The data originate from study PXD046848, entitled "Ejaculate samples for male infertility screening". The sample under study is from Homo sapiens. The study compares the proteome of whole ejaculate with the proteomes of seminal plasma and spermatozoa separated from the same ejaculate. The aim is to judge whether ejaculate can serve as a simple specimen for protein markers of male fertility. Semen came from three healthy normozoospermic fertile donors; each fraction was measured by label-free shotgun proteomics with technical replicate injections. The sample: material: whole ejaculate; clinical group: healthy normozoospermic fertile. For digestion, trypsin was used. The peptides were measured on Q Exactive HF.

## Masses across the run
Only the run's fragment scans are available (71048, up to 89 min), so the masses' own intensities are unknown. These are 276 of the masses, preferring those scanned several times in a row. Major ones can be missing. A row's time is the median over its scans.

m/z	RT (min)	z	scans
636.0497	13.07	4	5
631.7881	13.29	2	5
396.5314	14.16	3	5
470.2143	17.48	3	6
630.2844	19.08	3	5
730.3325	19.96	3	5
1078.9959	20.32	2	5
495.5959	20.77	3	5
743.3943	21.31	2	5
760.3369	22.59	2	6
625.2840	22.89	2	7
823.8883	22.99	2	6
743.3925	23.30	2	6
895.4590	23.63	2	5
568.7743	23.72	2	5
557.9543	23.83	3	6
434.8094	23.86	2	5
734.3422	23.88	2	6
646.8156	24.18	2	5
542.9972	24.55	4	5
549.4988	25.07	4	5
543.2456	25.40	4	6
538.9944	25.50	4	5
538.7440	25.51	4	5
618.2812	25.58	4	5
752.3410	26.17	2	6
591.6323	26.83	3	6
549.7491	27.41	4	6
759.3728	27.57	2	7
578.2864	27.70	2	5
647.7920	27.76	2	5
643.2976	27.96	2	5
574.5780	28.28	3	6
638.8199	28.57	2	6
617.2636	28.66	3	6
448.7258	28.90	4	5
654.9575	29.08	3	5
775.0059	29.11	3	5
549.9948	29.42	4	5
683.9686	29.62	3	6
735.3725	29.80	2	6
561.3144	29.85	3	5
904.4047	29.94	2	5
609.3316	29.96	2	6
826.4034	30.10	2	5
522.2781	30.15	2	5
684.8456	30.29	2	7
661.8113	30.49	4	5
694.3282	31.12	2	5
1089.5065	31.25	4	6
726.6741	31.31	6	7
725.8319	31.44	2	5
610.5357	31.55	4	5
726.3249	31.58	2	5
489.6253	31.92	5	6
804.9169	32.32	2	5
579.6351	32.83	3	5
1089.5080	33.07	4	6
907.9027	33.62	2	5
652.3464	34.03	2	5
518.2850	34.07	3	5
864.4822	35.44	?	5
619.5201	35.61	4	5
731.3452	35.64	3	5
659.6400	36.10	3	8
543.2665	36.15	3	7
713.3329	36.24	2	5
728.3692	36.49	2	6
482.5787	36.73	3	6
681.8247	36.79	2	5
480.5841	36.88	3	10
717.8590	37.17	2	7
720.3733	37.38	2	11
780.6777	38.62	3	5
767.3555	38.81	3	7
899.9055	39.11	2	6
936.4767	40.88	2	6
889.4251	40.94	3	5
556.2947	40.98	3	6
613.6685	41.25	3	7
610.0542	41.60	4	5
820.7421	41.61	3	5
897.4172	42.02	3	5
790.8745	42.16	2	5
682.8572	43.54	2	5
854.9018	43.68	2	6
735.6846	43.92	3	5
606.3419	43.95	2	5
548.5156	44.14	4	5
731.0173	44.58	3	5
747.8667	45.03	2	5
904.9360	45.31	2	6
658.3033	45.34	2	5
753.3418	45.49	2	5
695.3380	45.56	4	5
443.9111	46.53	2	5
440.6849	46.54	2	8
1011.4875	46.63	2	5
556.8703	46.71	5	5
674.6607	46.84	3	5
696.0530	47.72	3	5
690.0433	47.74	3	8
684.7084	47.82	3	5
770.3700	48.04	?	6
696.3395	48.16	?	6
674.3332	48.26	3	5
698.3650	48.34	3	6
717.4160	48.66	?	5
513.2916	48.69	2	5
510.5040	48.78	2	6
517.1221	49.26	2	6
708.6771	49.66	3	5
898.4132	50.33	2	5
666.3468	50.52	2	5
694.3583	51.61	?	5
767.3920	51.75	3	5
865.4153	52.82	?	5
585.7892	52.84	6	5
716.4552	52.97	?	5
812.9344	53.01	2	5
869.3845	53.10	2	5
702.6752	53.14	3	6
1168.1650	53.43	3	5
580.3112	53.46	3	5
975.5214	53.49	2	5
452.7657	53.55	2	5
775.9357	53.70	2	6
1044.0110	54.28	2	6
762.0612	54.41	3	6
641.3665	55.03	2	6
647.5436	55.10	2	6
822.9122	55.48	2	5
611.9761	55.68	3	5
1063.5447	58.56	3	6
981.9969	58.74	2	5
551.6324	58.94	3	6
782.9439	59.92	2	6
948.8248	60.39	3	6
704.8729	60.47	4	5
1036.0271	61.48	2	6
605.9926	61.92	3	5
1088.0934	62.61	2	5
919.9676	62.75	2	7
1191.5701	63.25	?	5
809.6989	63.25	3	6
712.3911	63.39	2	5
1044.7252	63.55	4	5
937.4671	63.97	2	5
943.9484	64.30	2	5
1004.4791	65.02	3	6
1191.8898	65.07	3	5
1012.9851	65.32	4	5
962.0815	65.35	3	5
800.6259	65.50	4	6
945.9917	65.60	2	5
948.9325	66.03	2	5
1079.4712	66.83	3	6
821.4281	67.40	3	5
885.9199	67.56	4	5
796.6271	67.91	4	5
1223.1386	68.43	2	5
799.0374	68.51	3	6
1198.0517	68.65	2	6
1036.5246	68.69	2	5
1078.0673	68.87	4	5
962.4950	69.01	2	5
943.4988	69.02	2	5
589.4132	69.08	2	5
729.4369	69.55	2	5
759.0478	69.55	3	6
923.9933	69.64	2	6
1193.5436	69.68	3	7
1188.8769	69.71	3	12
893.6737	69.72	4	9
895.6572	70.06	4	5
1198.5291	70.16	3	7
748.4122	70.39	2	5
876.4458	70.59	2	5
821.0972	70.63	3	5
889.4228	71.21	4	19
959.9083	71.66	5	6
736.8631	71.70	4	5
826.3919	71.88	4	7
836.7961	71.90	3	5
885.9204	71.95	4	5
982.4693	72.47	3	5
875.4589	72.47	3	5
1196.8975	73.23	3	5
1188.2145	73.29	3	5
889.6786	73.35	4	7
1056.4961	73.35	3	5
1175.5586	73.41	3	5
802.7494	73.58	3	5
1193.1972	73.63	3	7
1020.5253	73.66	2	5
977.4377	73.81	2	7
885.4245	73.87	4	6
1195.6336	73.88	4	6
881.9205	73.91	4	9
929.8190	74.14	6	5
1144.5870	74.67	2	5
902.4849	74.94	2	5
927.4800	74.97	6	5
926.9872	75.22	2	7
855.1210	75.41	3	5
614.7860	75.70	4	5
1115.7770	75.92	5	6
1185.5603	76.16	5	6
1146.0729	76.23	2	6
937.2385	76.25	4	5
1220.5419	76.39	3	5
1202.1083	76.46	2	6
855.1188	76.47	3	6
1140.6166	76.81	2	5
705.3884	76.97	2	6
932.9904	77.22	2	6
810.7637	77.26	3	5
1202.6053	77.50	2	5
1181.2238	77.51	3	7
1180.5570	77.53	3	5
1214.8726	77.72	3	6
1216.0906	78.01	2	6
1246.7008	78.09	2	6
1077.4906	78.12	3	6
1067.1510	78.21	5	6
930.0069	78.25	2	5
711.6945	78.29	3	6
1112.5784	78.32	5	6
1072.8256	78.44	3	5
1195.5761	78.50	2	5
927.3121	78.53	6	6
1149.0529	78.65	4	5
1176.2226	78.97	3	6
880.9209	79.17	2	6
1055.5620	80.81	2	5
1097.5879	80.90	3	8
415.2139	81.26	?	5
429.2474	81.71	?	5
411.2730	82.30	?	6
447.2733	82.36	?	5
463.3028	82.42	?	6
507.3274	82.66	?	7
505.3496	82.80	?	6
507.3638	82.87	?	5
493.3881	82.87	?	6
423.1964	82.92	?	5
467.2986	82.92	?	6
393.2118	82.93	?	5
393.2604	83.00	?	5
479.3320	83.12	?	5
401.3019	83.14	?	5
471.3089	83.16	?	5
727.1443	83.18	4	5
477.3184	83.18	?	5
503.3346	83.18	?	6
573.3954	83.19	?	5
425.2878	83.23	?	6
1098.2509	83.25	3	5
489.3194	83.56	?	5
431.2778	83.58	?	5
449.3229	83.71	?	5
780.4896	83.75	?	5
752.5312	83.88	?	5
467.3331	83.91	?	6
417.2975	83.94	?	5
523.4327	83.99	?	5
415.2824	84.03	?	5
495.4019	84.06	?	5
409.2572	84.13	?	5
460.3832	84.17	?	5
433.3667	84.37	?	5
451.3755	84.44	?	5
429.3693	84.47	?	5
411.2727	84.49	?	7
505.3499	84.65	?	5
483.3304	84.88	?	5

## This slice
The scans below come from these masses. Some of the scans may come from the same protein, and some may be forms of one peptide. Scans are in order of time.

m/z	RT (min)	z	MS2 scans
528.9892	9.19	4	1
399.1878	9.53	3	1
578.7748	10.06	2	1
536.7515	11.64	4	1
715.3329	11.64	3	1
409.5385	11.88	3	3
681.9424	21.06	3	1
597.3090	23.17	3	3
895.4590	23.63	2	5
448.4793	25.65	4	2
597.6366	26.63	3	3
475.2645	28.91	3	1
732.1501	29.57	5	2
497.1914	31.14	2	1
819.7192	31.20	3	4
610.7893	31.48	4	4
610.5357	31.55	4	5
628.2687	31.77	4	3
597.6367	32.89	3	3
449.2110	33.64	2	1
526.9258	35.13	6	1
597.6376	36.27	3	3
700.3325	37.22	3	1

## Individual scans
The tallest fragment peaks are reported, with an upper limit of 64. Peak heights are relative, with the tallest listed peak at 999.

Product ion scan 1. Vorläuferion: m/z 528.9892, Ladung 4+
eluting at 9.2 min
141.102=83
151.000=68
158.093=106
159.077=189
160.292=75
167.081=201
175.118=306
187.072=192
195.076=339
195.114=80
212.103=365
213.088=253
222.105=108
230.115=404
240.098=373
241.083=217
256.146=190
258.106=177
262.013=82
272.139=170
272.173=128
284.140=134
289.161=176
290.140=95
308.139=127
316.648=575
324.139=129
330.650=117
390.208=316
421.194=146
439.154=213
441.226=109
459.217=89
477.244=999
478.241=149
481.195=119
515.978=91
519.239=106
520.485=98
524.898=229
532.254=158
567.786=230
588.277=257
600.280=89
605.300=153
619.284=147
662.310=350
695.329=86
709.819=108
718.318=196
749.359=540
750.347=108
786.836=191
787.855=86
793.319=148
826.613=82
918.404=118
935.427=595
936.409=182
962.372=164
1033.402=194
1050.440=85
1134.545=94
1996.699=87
Annotated peaks:
158.093 → y1-NH3
159.077 → GE-CO internal
175.118 → y1
187.072 → GE internal
230.115 → a2
240.098 → b2-H2O
241.083 → b2-NH3
256.146 → PW-CO internal
258.106 → b2
272.139 → y2-NH3
284.140 → PW internal
289.161 → y2
330.650 → b5-H2O++
390.208 → y3
421.194 → PWH internal
439.154 → HGEN(deam) internal
477.244 → y4
481.195 → b8-H2O++
524.898 → y15+++
532.254 → y10++
567.786 → y11++
588.277 → y5-NH3
605.300 → y5
619.284 → y17+++
662.310 → y6
709.819 → y14-NH3++
718.318 → y14++
749.359 → y7
918.404 → y9-NH3
935.427 → y9
962.372 → b8-NH3
1033.402 → b9-NH3
1050.440 → b9
1134.545 → y11
Hits:
1. QEPWHGEN(deam)AKGESGQSTNR - 0.90

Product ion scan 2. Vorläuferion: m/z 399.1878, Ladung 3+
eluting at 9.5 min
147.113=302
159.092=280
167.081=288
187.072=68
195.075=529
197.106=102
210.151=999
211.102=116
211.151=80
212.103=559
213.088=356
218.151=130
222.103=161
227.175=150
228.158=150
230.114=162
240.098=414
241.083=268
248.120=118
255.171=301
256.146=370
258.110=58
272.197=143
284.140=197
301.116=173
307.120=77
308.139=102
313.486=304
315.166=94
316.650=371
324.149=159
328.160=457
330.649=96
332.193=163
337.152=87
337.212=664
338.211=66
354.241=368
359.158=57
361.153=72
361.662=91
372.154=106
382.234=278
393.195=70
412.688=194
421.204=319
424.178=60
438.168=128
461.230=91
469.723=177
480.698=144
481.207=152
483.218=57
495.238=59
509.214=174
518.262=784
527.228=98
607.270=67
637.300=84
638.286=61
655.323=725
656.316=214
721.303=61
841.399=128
Annotated peaks:
147.113 → y1
159.092 → W immonium
218.151 → y2
230.114 → a2
240.098 → b2-H2O
241.083 → b2-NH3
258.110 → b2
301.116 → GEN internal
315.166 → y3-NH3
328.160 → y6++
330.649 → b5-H2O++
332.193 → y3
337.152 → b3-H2O
359.158 → b6-H2O++
372.154 → GENA internal
412.688 → y7-NH3++
421.204 → y7++
424.178 → b7-NH3++
461.230 → y4
469.723 → y8++
480.698 → b8-H2O++
518.262 → y5
637.300 → y6-H2O
638.286 → y6-NH3
655.323 → y6
841.399 → y7
Hits:
1. QEPWHGENAK - 0.99

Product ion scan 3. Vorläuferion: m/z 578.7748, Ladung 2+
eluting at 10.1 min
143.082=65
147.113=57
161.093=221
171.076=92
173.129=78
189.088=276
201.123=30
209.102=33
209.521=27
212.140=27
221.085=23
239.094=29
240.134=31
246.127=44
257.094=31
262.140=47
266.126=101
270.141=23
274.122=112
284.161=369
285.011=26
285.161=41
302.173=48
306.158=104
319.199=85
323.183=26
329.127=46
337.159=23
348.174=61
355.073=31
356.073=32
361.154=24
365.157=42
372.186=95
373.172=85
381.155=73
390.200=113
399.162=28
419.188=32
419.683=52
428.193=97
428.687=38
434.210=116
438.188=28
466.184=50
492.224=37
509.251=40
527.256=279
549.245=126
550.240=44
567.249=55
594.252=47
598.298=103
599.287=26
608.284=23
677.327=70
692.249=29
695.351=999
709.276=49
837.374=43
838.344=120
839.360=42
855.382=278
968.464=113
Annotated peaks:
147.113 → y1
161.093 → a2
171.076 → b2-H2O
173.129 → SL-CO internal
189.088 → b2
201.123 → SL internal
246.127 → LC(cam)-CO internal
262.140 → y2
266.126 → HQ internal
274.122 → LC(cam) internal
284.161 → b3-H2O
302.173 → b3
306.158 → PAH internal
329.127 → C(cam)PA internal
348.174 → y6++
361.154 → SLC(cam) internal
372.186 → y3-H2O
373.172 → y3-NH3
381.155 → HQD internal
390.200 → y3
419.188 → y7-H2O++
419.683 → y7-NH3++
428.193 → y7++
509.251 → y4-H2O
527.256 → y4
549.245 → PAHQD internal
598.298 → y5
695.351 → y6
837.374 → y7-H2O
838.344 → y7-NH3
855.382 → y7
968.464 → y8
Hits:
1. TSLC(cam)PAHQDK - 0.99

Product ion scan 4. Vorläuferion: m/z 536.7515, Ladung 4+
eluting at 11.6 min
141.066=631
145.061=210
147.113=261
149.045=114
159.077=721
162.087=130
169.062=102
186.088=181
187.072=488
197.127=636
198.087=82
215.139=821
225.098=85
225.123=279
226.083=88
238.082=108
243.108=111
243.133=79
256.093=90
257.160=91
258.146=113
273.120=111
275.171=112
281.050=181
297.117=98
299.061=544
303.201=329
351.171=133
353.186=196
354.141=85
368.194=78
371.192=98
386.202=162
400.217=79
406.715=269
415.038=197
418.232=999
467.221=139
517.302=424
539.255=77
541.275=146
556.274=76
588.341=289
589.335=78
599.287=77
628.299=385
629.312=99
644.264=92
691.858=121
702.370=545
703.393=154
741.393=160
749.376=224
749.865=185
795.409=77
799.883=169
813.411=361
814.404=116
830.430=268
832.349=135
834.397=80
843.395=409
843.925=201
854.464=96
Annotated peaks:
147.113 → y1
159.077 → a2
169.062 → b2-H2O
187.072 → b2
256.093 → b3-H2O
257.160 → y2-H2O
258.146 → y2-NH3
273.120 → SGQ internal
275.171 → y2
354.141 → SHE internal
371.192 → y6++
386.202 → y3-H2O
467.221 → LSHE internal
541.275 → y4
628.299 → y5
691.858 → y11++
741.393 → y6
749.376 → y12++
799.883 → y13++
834.397 → y14-H2O++
843.395 → y14++
854.464 → y7
Hits:
1. GESGQSTN(deam)REQDLLSHEQK - 0.90
2. GESGQSTNREQ(deam)DLLSHEQK - 0.05
The site of the modification is ambiguous.

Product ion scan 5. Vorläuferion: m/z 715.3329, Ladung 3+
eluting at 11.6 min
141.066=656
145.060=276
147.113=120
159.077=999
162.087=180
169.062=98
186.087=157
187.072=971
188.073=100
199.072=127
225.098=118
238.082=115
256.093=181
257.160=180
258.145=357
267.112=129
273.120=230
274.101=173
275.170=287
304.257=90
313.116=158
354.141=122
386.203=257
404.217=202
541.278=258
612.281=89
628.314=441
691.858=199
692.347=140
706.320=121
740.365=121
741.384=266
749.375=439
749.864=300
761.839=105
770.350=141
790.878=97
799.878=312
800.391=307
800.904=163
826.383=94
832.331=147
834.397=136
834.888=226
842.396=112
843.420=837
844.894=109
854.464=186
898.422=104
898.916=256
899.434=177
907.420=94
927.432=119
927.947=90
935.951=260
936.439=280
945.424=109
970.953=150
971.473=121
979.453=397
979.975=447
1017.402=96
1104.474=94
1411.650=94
The same neutral mass as scan 4, in a different charge state and at about the same time. Recurring here: scan 4's y2, y4, y5, y6, y7, y11++, y12++ and y13++.
Annotated peaks:
145.060 → SG internal
147.113 → y1
159.077 → a2
169.062 → b2-H2O
186.087 → GQ internal
187.072 → b2
188.073 → b2 13C
225.098 → SH internal
256.093 → b3-H2O
257.160 → y2-H2O
258.145 → y2-NH3
273.120 → SGQ internal
274.101 → b3
275.170 → y2
313.116 → b4-H2O
354.141 → SHE internal
386.203 → y3-H2O
404.217 → y3
541.278 → y4
628.314 → y5
691.858 → y11++
740.365 → y12-H2O++
741.384 → y6
749.375 → y12++
790.878 → y13-H2O++
799.878 → y13++
834.397 → y14-H2O++
834.888 → y14-NH3++
843.420 → y14++
854.464 → y7
898.422 → y15-H2O++
898.916 → y15-NH3++
907.420 → y15++
927.432 → y16-NH3++
935.951 → y16++
970.953 → y17-NH3++
979.453 → y17++
Hits:
1. GESGQSTN(deam)REQDLLSHEQK - 0.80
2. GESGQSTNREQ(deam)DLLSHEQK - 0.15
The site of the modification is ambiguous.

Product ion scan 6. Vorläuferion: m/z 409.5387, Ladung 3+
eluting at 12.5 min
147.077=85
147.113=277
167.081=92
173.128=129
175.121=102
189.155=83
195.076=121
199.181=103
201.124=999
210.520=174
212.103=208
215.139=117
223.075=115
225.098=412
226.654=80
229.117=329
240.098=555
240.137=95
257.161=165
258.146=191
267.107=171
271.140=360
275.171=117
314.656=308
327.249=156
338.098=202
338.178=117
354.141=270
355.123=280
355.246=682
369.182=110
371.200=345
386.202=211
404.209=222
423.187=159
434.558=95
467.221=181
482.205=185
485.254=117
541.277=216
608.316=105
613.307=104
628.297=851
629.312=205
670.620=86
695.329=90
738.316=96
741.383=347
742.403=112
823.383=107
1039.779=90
Relative to scan 4, this peptide measures about 917.38 Da lighter. Shared peaks include scan 4's y1, y2, y4, y5, y6 and y6++.
Annotated peaks:
147.113 → y1
173.128 → LS-CO internal
201.124 → LS internal
225.098 → SH internal
229.117 → DL internal
240.098 → b2-H2O
257.161 → y2-H2O
258.146 → y2-NH3
267.107 → HE internal
271.140 → y4++
275.171 → y2
314.656 → y5++
354.141 → SHE internal
355.123 → b3-H2O
371.200 → y6++
386.202 → y3-H2O
404.209 → y3
485.254 → y8++
541.277 → y4
628.297 → y5
741.383 → y6
823.383 → b7
Hits:
1. EQDLLSHEQK - 0.99

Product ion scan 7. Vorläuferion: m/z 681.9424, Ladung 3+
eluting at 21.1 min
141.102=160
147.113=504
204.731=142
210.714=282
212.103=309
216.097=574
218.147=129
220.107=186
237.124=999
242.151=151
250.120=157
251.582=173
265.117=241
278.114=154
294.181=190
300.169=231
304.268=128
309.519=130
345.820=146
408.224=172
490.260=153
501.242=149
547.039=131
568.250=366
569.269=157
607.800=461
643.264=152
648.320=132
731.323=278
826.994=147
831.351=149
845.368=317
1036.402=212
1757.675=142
Annotated peaks:
147.113 → y1
237.124 → a2
250.120 → NY-CO internal
265.117 → b2
278.114 → NY internal
294.181 → y2
408.224 → y3
501.242 → b4
568.250 → y4
731.323 → y5
845.368 → y6
1036.402 → b8
Hits:
1. TYVHTC(cam)C(cam)NYNYC(cam)NFK - 0.99

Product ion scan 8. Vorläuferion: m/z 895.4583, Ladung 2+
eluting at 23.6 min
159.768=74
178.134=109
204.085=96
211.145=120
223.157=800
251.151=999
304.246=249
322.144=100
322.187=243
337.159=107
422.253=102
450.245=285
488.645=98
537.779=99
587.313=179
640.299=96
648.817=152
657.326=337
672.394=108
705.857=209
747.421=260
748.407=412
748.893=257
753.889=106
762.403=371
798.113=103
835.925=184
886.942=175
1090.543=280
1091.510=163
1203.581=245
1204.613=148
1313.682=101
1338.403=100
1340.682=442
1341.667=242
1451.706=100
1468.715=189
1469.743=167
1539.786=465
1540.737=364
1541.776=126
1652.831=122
Annotated peaks:
211.145 → PL internal
223.157 → a2
251.151 → b2
322.187 → b3
422.253 → a4
450.245 → b4
587.313 → b5
648.817 → b11-NH3++
657.326 → b11++
705.857 → b12++
747.421 → y6
753.889 → b13-NH3++
762.403 → b13++
835.925 → b14++
886.942 → parent-NH3++
1090.543 → y9
1340.682 → y11
1451.706 → y12-NH3
1468.715 → y12
1539.786 → y13
1652.831 → y14
Hits:
1. HLAQHLNNDRNPLFT - 0.99

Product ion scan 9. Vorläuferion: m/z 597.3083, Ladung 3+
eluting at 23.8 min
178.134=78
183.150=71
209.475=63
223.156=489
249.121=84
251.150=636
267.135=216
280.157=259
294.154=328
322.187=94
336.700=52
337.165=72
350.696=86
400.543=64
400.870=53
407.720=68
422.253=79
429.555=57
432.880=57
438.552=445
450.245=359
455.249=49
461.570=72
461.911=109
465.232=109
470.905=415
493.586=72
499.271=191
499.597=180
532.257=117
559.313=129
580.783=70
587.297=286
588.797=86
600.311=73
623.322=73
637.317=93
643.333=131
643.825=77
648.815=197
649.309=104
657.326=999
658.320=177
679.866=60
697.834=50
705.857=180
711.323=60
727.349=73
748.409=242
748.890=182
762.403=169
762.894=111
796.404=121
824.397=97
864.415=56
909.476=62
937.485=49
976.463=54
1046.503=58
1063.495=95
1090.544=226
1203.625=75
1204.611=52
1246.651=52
The same neutral mass as scan 8, in a different charge state and at about the same time. Recurring here: scan 8's b2, b3, b4, b11++, b12++, b13++ and y9.
Annotated peaks:
223.156 → a2
249.121 → y2-H2O
251.150 → b2
267.135 → y2
294.154 → b5++
322.187 → b3
337.165 → AQH internal
350.696 → b6++
407.720 → b7++
422.253 → a4
450.245 → b4
559.313 → a5
587.297 → b5
600.311 → b10++
648.815 → b11-NH3++
657.326 → b11++
705.857 → b12++
762.403 → b13++
1090.544 → y9
1203.625 → y10
Hits:
1. HLAQHLNNDRNPLFT - 0.99

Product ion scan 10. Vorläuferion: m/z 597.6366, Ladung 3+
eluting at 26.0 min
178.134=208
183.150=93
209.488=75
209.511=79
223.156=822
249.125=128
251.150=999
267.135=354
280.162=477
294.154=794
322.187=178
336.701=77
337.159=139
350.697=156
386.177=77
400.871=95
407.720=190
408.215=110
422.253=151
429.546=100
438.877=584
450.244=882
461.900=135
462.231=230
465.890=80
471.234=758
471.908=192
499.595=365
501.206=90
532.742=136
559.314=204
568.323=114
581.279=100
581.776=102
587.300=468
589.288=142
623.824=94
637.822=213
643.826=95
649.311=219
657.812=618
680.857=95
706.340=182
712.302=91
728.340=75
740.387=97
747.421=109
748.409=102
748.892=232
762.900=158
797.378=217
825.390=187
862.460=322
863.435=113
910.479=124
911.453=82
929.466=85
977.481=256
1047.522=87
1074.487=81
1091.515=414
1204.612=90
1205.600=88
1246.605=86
Compared with scan 9, the neutral mass is about 0.98 Da heavier. Shared peaks include scan 9's b2, b3, b4, b5, b5++, b6++, b7++ and y2. Shifted by that mass, divided by the ion's charge: scan 9's b11++ to 657.812, b12++ to 706.340, b13++ to 762.900, y9 to 1091.515, y10 to 1204.612.
Annotated peaks:
223.156 → a2
249.125 → y2-H2O
251.150 → b2
267.135 → y2
294.154 → b5++
322.187 → b3
350.697 → b6++
386.177 → NDR internal
407.720 → b7++
422.253 → a4
450.244 → b4
501.206 → NDRN(deam) internal
559.314 → a5
587.300 → b5
649.311 → b11-NH3++
657.812 → b11++
706.340 → b12++
748.409 → y6
762.900 → b13++
863.435 → y7
910.479 → b8-H2O
911.453 → b8-NH3
977.481 → y8
1074.487 → y9-NH3
1091.515 → y9
1204.612 → y10
Hits:
1. HLAQHLNNDRN(deam)PLFT - 0.75
2. HLAQHLNN(deam)DRNPLFT - 0.20
The site of the modification is ambiguous.

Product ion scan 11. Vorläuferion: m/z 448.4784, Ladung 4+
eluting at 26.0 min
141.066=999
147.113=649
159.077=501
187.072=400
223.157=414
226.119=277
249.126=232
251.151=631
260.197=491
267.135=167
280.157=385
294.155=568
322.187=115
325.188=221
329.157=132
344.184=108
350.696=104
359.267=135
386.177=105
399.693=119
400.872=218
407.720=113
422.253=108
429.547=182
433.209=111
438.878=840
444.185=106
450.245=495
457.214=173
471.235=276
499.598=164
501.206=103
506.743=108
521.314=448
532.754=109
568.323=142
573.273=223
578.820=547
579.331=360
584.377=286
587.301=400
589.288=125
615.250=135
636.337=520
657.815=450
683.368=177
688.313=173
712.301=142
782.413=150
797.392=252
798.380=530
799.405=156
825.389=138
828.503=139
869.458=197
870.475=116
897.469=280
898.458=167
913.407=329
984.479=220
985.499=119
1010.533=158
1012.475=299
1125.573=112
Annotated peaks:
223.157 → a2
249.126 → y2-H2O
251.151 → b2
267.135 → y2
294.155 → b5++
322.187 → b3
350.696 → b6++
386.177 → NDR internal
407.720 → b7++
422.253 → a4
438.878 → b11+++
450.245 → b4
471.235 → b12+++
501.206 → NDRN(deam) internal
587.301 → b5
657.815 → b11++
683.368 → b6-NH3
797.392 → b7-NH3
Hits:
1. HLAQHLNNDRN(deam)PLFT - 0.50
2. HLAQHLNN(deam)DRNPLFT - 0.40
3. HLAQHLN(deam)NDRNPLFT - 0.10
The site of the modification is ambiguous.

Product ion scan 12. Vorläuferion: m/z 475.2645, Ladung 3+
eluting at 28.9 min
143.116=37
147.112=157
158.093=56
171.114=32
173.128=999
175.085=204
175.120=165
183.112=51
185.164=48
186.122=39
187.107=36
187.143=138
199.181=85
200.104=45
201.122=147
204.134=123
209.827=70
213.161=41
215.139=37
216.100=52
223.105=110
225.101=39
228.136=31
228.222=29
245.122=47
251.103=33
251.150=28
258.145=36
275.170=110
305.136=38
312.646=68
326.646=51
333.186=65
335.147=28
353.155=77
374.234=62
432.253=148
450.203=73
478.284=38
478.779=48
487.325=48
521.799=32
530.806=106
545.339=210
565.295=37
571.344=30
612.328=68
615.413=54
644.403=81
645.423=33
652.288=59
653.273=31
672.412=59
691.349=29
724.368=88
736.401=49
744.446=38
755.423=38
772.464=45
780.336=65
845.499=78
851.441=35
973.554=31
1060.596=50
Annotated peaks:
143.116 → VA-CO internal
147.112 → y1
171.114 → VA internal
173.128 → a2
183.112 → b2-H2O
185.164 → LV-CO internal
186.122 → y2-H2O
187.107 → y2-NH3
201.122 → b2
204.134 → y2
213.161 → LV internal
223.105 → YS-CO internal
251.103 → YS internal
258.145 → y3-NH3
275.170 → y3
374.234 → y4
478.284 → y9-H2O++
478.779 → y9-NH3++
487.325 → y5
521.799 → y10-H2O++
530.806 → y10++
612.328 → y11++
615.413 → y6
845.499 → y8
973.554 → y9
1060.596 → y10
Hits:
1. SIYSQTEKLVAGK - 0.99

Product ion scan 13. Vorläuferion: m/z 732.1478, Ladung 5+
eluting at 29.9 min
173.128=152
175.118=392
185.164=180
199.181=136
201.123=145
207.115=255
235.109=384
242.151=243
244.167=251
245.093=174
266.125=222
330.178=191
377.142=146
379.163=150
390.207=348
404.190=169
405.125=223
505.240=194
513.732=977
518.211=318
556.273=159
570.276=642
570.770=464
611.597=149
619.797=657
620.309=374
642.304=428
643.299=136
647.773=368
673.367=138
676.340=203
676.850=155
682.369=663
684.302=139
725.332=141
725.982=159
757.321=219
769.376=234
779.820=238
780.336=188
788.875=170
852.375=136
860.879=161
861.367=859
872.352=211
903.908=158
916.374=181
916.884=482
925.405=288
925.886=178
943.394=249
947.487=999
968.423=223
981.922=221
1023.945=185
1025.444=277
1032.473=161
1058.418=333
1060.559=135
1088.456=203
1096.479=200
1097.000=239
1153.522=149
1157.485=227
Annotated peaks:
175.118 → y1
266.125 → b2
404.190 → y3
513.732 → b10++
570.276 → b11++
619.797 → b12++
676.340 → b13++
684.302 → b6
780.336 → b8-H2O
788.875 → y13++
903.908 → y15++
968.423 → y16++
1023.945 → y17-NH3++
1032.473 → y17++
1088.456 → y18-NH3++
1097.000 → y18++
1153.522 → y19++
Hits:
1. HQHGSHGGLDIVIIEQEDDSDRHLAQHLN(deam)NDR - 0.65
2. HQHGSHGGLDIVIIEQEDDSDRHLAQ(deam)HLNNDR - 0.10
The site of the modification is ambiguous.

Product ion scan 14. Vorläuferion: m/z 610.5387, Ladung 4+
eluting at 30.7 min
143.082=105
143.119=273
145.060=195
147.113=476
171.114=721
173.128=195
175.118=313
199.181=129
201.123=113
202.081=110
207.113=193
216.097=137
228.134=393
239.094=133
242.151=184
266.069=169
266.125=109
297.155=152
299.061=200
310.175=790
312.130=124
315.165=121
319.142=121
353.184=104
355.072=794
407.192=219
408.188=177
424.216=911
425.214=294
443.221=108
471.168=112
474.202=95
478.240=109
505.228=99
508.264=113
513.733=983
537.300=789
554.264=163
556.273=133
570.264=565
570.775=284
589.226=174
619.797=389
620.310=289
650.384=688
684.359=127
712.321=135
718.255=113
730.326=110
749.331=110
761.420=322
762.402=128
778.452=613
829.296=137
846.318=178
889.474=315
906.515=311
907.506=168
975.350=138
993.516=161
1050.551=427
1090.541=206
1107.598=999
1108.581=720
Annotated peaks:
175.118 → y1
266.125 → b2
474.202 → y4
513.733 → b10++
570.264 → b11++
589.226 → y5
619.797 → b12++
718.255 → y6
829.296 → y7-NH3
846.318 → y7
975.350 → y8
Hits:
1. HQHGSHGGLDIVIIEQEDD(-h2o)SDR - 0.10
2. HQHGSHGGLDIVIIEQEDDSD(-h2o)R - 0.10
3. HQHGSHGGLDIVIIEQEDDS(-h2o)DR - 0.10
4. HQHGSHGGLDIVIIEQED(-h2o)DSDR - 0.05
The site of the modification is ambiguous.

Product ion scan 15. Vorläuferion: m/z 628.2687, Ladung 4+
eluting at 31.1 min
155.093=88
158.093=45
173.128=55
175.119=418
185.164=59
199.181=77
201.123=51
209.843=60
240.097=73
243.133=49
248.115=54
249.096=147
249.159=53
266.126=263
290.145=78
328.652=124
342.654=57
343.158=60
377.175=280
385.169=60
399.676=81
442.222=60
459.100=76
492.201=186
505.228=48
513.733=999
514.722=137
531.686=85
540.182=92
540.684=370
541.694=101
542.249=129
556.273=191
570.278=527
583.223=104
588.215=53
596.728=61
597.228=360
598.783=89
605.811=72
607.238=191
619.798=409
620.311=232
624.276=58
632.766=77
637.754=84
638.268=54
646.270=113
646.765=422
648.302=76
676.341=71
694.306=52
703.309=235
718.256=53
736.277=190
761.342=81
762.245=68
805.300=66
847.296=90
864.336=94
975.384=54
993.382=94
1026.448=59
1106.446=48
Annotated peaks:
158.093 → y1-NH3
175.119 → y1
248.115 → b2-H2O
249.096 → b2-NH3
266.126 → b2
290.145 → y2
342.654 → b6++
377.175 → y3
385.169 → b3-H2O
399.676 → b8++
492.201 → y4
540.182 → b10++
588.215 → b11-NH3++
596.728 → b11++
607.238 → y5
637.754 → b12-NH3++
646.270 → b12++
703.309 → y19+++
718.256 → y6-H2O
736.277 → y6
847.296 → y7-NH3
864.336 → y7
975.384 → y8-H2O
993.382 → y8
1106.446 → y9
Hits:
1. HQHGSHGGLDIVIIEQEDDSDR, carrying an iron(III) ion in place of three protons (+52.911 Da) at an undetermined site - 0.90

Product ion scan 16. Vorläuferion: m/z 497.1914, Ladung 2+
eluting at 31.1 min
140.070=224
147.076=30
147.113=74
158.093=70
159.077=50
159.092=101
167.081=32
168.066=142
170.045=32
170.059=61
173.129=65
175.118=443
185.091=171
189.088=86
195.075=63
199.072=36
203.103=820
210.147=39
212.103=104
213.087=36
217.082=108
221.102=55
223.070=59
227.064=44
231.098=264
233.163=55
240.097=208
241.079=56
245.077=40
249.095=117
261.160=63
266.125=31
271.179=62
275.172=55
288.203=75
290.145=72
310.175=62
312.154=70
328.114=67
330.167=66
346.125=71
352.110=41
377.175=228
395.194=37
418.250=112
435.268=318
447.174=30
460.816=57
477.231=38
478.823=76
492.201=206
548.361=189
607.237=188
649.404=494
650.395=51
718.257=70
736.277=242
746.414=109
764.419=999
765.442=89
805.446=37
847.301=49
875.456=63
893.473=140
Relative to scan 15, this peptide measures about 1516.68 Da lighter. The peaks in common include that scan's y1, y2, y3, y4, y5 and y6.
Annotated peaks:
158.093 → y1-NH3
175.118 → y1
240.097 → b2-H2O
241.079 → b2-NH3
290.145 → y2
377.175 → y3
492.201 → y4
607.237 → y5
718.257 → y6-H2O
736.277 → y6
847.301 → y7-NH3
Hits:
1. EQEDDSDR - 0.99

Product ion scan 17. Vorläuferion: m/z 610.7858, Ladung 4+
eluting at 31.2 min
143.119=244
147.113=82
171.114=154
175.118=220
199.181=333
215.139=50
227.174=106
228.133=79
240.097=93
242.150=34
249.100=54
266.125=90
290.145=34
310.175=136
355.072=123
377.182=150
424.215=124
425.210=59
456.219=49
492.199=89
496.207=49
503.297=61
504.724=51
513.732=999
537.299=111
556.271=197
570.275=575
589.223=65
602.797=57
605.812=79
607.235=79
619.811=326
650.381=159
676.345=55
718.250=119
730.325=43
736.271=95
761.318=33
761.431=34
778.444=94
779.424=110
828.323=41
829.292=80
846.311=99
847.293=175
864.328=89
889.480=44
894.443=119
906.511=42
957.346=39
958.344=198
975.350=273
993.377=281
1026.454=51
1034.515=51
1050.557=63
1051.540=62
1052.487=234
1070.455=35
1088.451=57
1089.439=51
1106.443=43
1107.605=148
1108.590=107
Annotated peaks: no assignments
Hits: no peptide assigned

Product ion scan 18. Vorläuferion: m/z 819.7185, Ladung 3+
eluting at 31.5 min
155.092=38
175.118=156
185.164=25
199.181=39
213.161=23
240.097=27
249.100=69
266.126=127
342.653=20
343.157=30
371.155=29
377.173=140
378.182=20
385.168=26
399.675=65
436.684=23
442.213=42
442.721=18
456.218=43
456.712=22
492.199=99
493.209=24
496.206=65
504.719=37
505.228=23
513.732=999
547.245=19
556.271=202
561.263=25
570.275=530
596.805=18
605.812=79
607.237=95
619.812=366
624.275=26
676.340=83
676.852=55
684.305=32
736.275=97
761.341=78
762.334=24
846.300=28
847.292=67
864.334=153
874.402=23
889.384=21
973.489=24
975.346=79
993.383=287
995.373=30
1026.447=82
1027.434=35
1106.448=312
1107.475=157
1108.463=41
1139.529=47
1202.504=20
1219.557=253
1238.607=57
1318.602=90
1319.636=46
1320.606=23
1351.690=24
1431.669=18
Against scan 15, this peptide measures about 52.91 Da lighter. Shared peaks include that scan's y1, y3, y4, y5, y6, y7, y8 and y9. Shifted by that mass, divided by the ion's charge: scan 15's b10++ to 513.732, b11++ to 570.275, b12++ to 619.812.
Annotated peaks:
175.118 → y1
185.164 → IV-CO internal
213.161 → IV internal
249.100 → b2-NH3
266.126 → b2
342.653 → b6++
371.155 → b7++
377.173 → y3
385.168 → b3-H2O
399.675 → b8++
456.218 → b9++
492.199 → y4
504.719 → b10-H2O++
513.732 → b10++
547.245 → b5
561.263 → b11-H2O++
570.275 → b11++
607.237 → y5
619.812 → b12++
676.340 → b13++
684.305 → b6
736.275 → y6
847.292 → y7-NH3
864.334 → y7
975.346 → y8-H2O
993.383 → y8
1026.447 → b10
1106.448 → y9
1139.529 → b11
1202.504 → y10-NH3
1219.557 → y10
1238.607 → b12
1318.602 → y11
1351.690 → b13
1431.669 → y12
Hits:
1. HQHGSHGGLDIVIIEQEDDSDR - 0.99

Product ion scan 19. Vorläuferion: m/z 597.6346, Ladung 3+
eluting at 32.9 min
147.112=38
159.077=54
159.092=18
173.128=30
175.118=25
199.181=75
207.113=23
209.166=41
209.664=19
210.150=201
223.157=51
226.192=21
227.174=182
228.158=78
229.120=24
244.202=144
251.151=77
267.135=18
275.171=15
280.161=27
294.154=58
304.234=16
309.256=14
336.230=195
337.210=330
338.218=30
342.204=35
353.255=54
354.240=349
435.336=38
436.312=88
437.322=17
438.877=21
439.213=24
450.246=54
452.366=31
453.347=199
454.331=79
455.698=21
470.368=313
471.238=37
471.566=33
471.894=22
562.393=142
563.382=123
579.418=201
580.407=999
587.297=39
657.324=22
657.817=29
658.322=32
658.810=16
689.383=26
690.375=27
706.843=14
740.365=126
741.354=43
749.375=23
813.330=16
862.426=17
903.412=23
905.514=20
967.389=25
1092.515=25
Annotated peaks:
223.157 → a2
251.151 → b2
267.135 → y2
294.154 → b5++
450.246 → b4
587.297 → b5
657.817 → b11++
658.322 → b11++ 13C
862.426 → y7
Hits:
1. HLAQHLNN(deam)DRNPLFT - 0.20
2. HLAQHLN(deam)NDRNPLFT - 0.15
3. HLAQHLNNDRN(deam)PLFT - 0.10
The site of the modification is ambiguous.

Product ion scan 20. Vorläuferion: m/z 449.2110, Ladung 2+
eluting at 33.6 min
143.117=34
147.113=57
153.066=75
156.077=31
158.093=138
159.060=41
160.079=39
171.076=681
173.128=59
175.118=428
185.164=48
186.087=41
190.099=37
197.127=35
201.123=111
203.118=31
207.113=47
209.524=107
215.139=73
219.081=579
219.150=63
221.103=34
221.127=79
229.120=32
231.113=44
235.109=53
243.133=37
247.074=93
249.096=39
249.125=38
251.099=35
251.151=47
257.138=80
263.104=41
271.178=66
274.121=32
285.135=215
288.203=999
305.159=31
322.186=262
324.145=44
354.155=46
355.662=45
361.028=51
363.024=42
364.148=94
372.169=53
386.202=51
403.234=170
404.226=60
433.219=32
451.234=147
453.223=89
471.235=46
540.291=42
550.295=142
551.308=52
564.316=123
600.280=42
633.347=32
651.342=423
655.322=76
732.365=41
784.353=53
Annotated peaks:
158.093 → y1-NH3
175.118 → y1
219.081 → a2
221.127 → TF-CO internal
231.113 → TF-H2O internal
235.109 → FD-CO internal
247.074 → b2
249.125 → TF internal
263.104 → FD internal
271.178 → y2-NH3
288.203 → y2
364.148 → TFD internal
386.202 → y3-NH3
403.234 → y3
550.295 → y4
651.342 → y5
Hits:
1. DMTFDLR - 0.95

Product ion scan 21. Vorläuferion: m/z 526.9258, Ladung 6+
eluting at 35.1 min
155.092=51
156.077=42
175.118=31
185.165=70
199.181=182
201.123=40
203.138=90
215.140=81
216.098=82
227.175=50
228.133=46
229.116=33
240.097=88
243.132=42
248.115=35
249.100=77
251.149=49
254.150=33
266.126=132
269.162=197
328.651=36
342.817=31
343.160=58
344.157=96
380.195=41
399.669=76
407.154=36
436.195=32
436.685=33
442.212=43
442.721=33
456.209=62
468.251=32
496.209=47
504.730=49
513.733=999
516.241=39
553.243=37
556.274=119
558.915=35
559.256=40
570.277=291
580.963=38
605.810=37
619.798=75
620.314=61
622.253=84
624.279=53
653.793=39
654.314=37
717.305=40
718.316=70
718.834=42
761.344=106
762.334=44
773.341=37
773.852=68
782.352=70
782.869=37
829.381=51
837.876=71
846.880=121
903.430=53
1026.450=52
Compared with scan 18, the neutral mass is about 699.38 Da heavier. The peaks in common include scan 18's b2, b8++, b9++, b10, b10++, b11++ and b12++.
Annotated peaks:
199.181 → II-CO internal
201.123 → LD-CO internal
215.140 → IE-CO internal
227.175 → II internal
228.133 → GGL internal
229.116 → LD internal
243.132 → IE internal
248.115 → b2-H2O
249.100 → b2-NH3
251.149 → y2-H2O
266.126 → b2
269.162 → y2
342.817 → b10+++
343.160 → GGLD internal
380.195 → y3-NH3
399.669 → b8++
456.209 → b9++
468.251 → y4
504.730 → b10-H2O++
513.733 → b10++
570.277 → b11++
619.798 → b12++
773.341 → y13-H2O++
773.852 → y13-NH3++
782.352 → y13++
837.876 → y14-H2O++
846.880 → y14++
903.430 → y15++
1026.450 → b10
Hits:
1. HQHGSHGGLDIVIIEQEDDSDRHLAQHL - 0.90

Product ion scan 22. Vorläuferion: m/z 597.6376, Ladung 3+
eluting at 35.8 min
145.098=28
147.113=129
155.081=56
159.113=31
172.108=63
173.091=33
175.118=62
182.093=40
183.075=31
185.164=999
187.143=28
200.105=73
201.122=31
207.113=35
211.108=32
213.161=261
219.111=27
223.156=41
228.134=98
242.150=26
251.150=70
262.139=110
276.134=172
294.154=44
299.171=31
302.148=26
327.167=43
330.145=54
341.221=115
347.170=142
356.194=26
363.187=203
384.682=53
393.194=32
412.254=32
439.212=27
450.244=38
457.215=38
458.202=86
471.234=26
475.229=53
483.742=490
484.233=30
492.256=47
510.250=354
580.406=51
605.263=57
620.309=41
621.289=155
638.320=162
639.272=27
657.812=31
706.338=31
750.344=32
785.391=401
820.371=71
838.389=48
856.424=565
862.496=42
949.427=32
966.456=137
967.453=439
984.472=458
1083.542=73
Annotated peaks: no assignments
Hits: not identified

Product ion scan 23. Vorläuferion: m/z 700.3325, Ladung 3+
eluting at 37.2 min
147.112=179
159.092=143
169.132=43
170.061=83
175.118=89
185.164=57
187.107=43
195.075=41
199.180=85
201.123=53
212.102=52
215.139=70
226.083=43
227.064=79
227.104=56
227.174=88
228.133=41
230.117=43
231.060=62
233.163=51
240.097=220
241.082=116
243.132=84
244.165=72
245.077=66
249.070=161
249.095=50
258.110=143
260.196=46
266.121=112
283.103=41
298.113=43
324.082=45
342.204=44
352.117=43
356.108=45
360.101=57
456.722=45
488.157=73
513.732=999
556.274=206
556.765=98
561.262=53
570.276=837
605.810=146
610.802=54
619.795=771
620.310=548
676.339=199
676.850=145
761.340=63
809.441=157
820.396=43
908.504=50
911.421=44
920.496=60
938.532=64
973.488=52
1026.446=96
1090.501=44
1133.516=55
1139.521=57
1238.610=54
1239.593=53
Relative to scan 18, this peptide measures about 358.16 Da lighter. Shared peaks include that scan's b2, b10, b10++, b11, b11++, b12 and b13++.
Annotated peaks:
199.180 → II-CO internal
215.139 → IE-CO internal
227.064 → ED-H2O internal
227.174 → II internal
228.133 → GGL internal
231.060 → y2-H2O
240.097 → EQ-H2O internal
243.132 → IE internal
245.077 → ED internal
249.070 → y2
249.095 → b2-NH3
258.110 → EQ internal
266.121 → b2
360.101 → y3-H2O
488.157 → y4-H2O
513.732 → b10++
561.262 → b11-H2O++
570.276 → b11++
610.802 → b12-H2O++
619.795 → b12++
676.339 → b13++
820.396 → y15++
911.421 → b9
1026.446 → b10
1139.521 → b11
1238.610 → b12
Hits:
1. HQHGSHGGLDIVIIEQEDD - 0.90

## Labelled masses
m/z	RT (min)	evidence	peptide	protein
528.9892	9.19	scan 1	QEPWHGEN(deam)AKGESGQSTNR	SEMG1
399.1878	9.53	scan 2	QEPWHGENAK	SEMG1
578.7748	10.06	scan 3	TSLC(cam)PAHQDK	SEMG1
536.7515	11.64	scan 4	GESGQSTN(deam)REQDLLSHEQK (site uncertain)	SEMG1
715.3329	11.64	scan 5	GESGQSTN(deam)REQDLLSHEQK (site uncertain)	SEMG1
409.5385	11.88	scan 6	EQDLLSHEQK	SEMG1
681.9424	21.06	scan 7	TYVHTC(cam)C(cam)NYNYC(cam)NFK	PATE3
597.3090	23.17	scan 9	HLAQHLNNDRNPLFT	SEMG1
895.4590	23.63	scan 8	HLAQHLNNDRNPLFT	SEMG1
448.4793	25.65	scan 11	HLAQHLNNDRN(deam)PLFT (site uncertain)	SEMG1
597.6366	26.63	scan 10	HLAQHLNNDRN(deam)PLFT (site uncertain)	SEMG1
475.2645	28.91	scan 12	SIYSQTEKLVAGK	SEMG1
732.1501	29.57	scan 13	HQHGSHGGLDIVIIEQEDDSDRHLAQHLN(deam)NDR (uncertain)	SEMG1, if the peptide is right
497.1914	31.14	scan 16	EQEDDSDR	SEMG1
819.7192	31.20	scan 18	HQHGSHGGLDIVIIEQEDDSDR	SEMG1
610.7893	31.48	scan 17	unlabelled	-
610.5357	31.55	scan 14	HQHGSHGGLDIVIIEQEDD(-h2o)SDR (only a guess)	SEMG1, if the peptide is right
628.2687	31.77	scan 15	HQHGSHGGLDIVIIEQEDDSDR plus an iron(III) ion in place of three protons (+52.911 Da), site not determined	SEMG1
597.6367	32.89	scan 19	HLAQHLNN(deam)DRNPLFT (only a guess)	SEMG1, if the peptide is right
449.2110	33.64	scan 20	DMTFDLR	PATE3
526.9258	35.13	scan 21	HQHGSHGGLDIVIIEQEDDSDRHLAQHL	SEMG1
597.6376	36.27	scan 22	unlabelled	-
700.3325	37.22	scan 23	HQHGSHGGLDIVIIEQEDD	SEMG1

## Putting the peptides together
- Scans 1, 2, 3, 4, 5, 6, 8, 9, 10, 11, 12, 15, 16, 18, 21 and 23: 11 peptides of Semenogelin-1 (SEMG1, P04279). These scans cover residues 236-245, 373-385, 395-423 and 426-462 of its 462 residues. Scans 13, 14 and 19 may belong here too.
- Scans 7 and 20: 2 peptides of Prostate and testis expressed protein 3 (PATE3, B3GLJ2). These scans cover residues 74-80 and 83-97 of its 98 residues.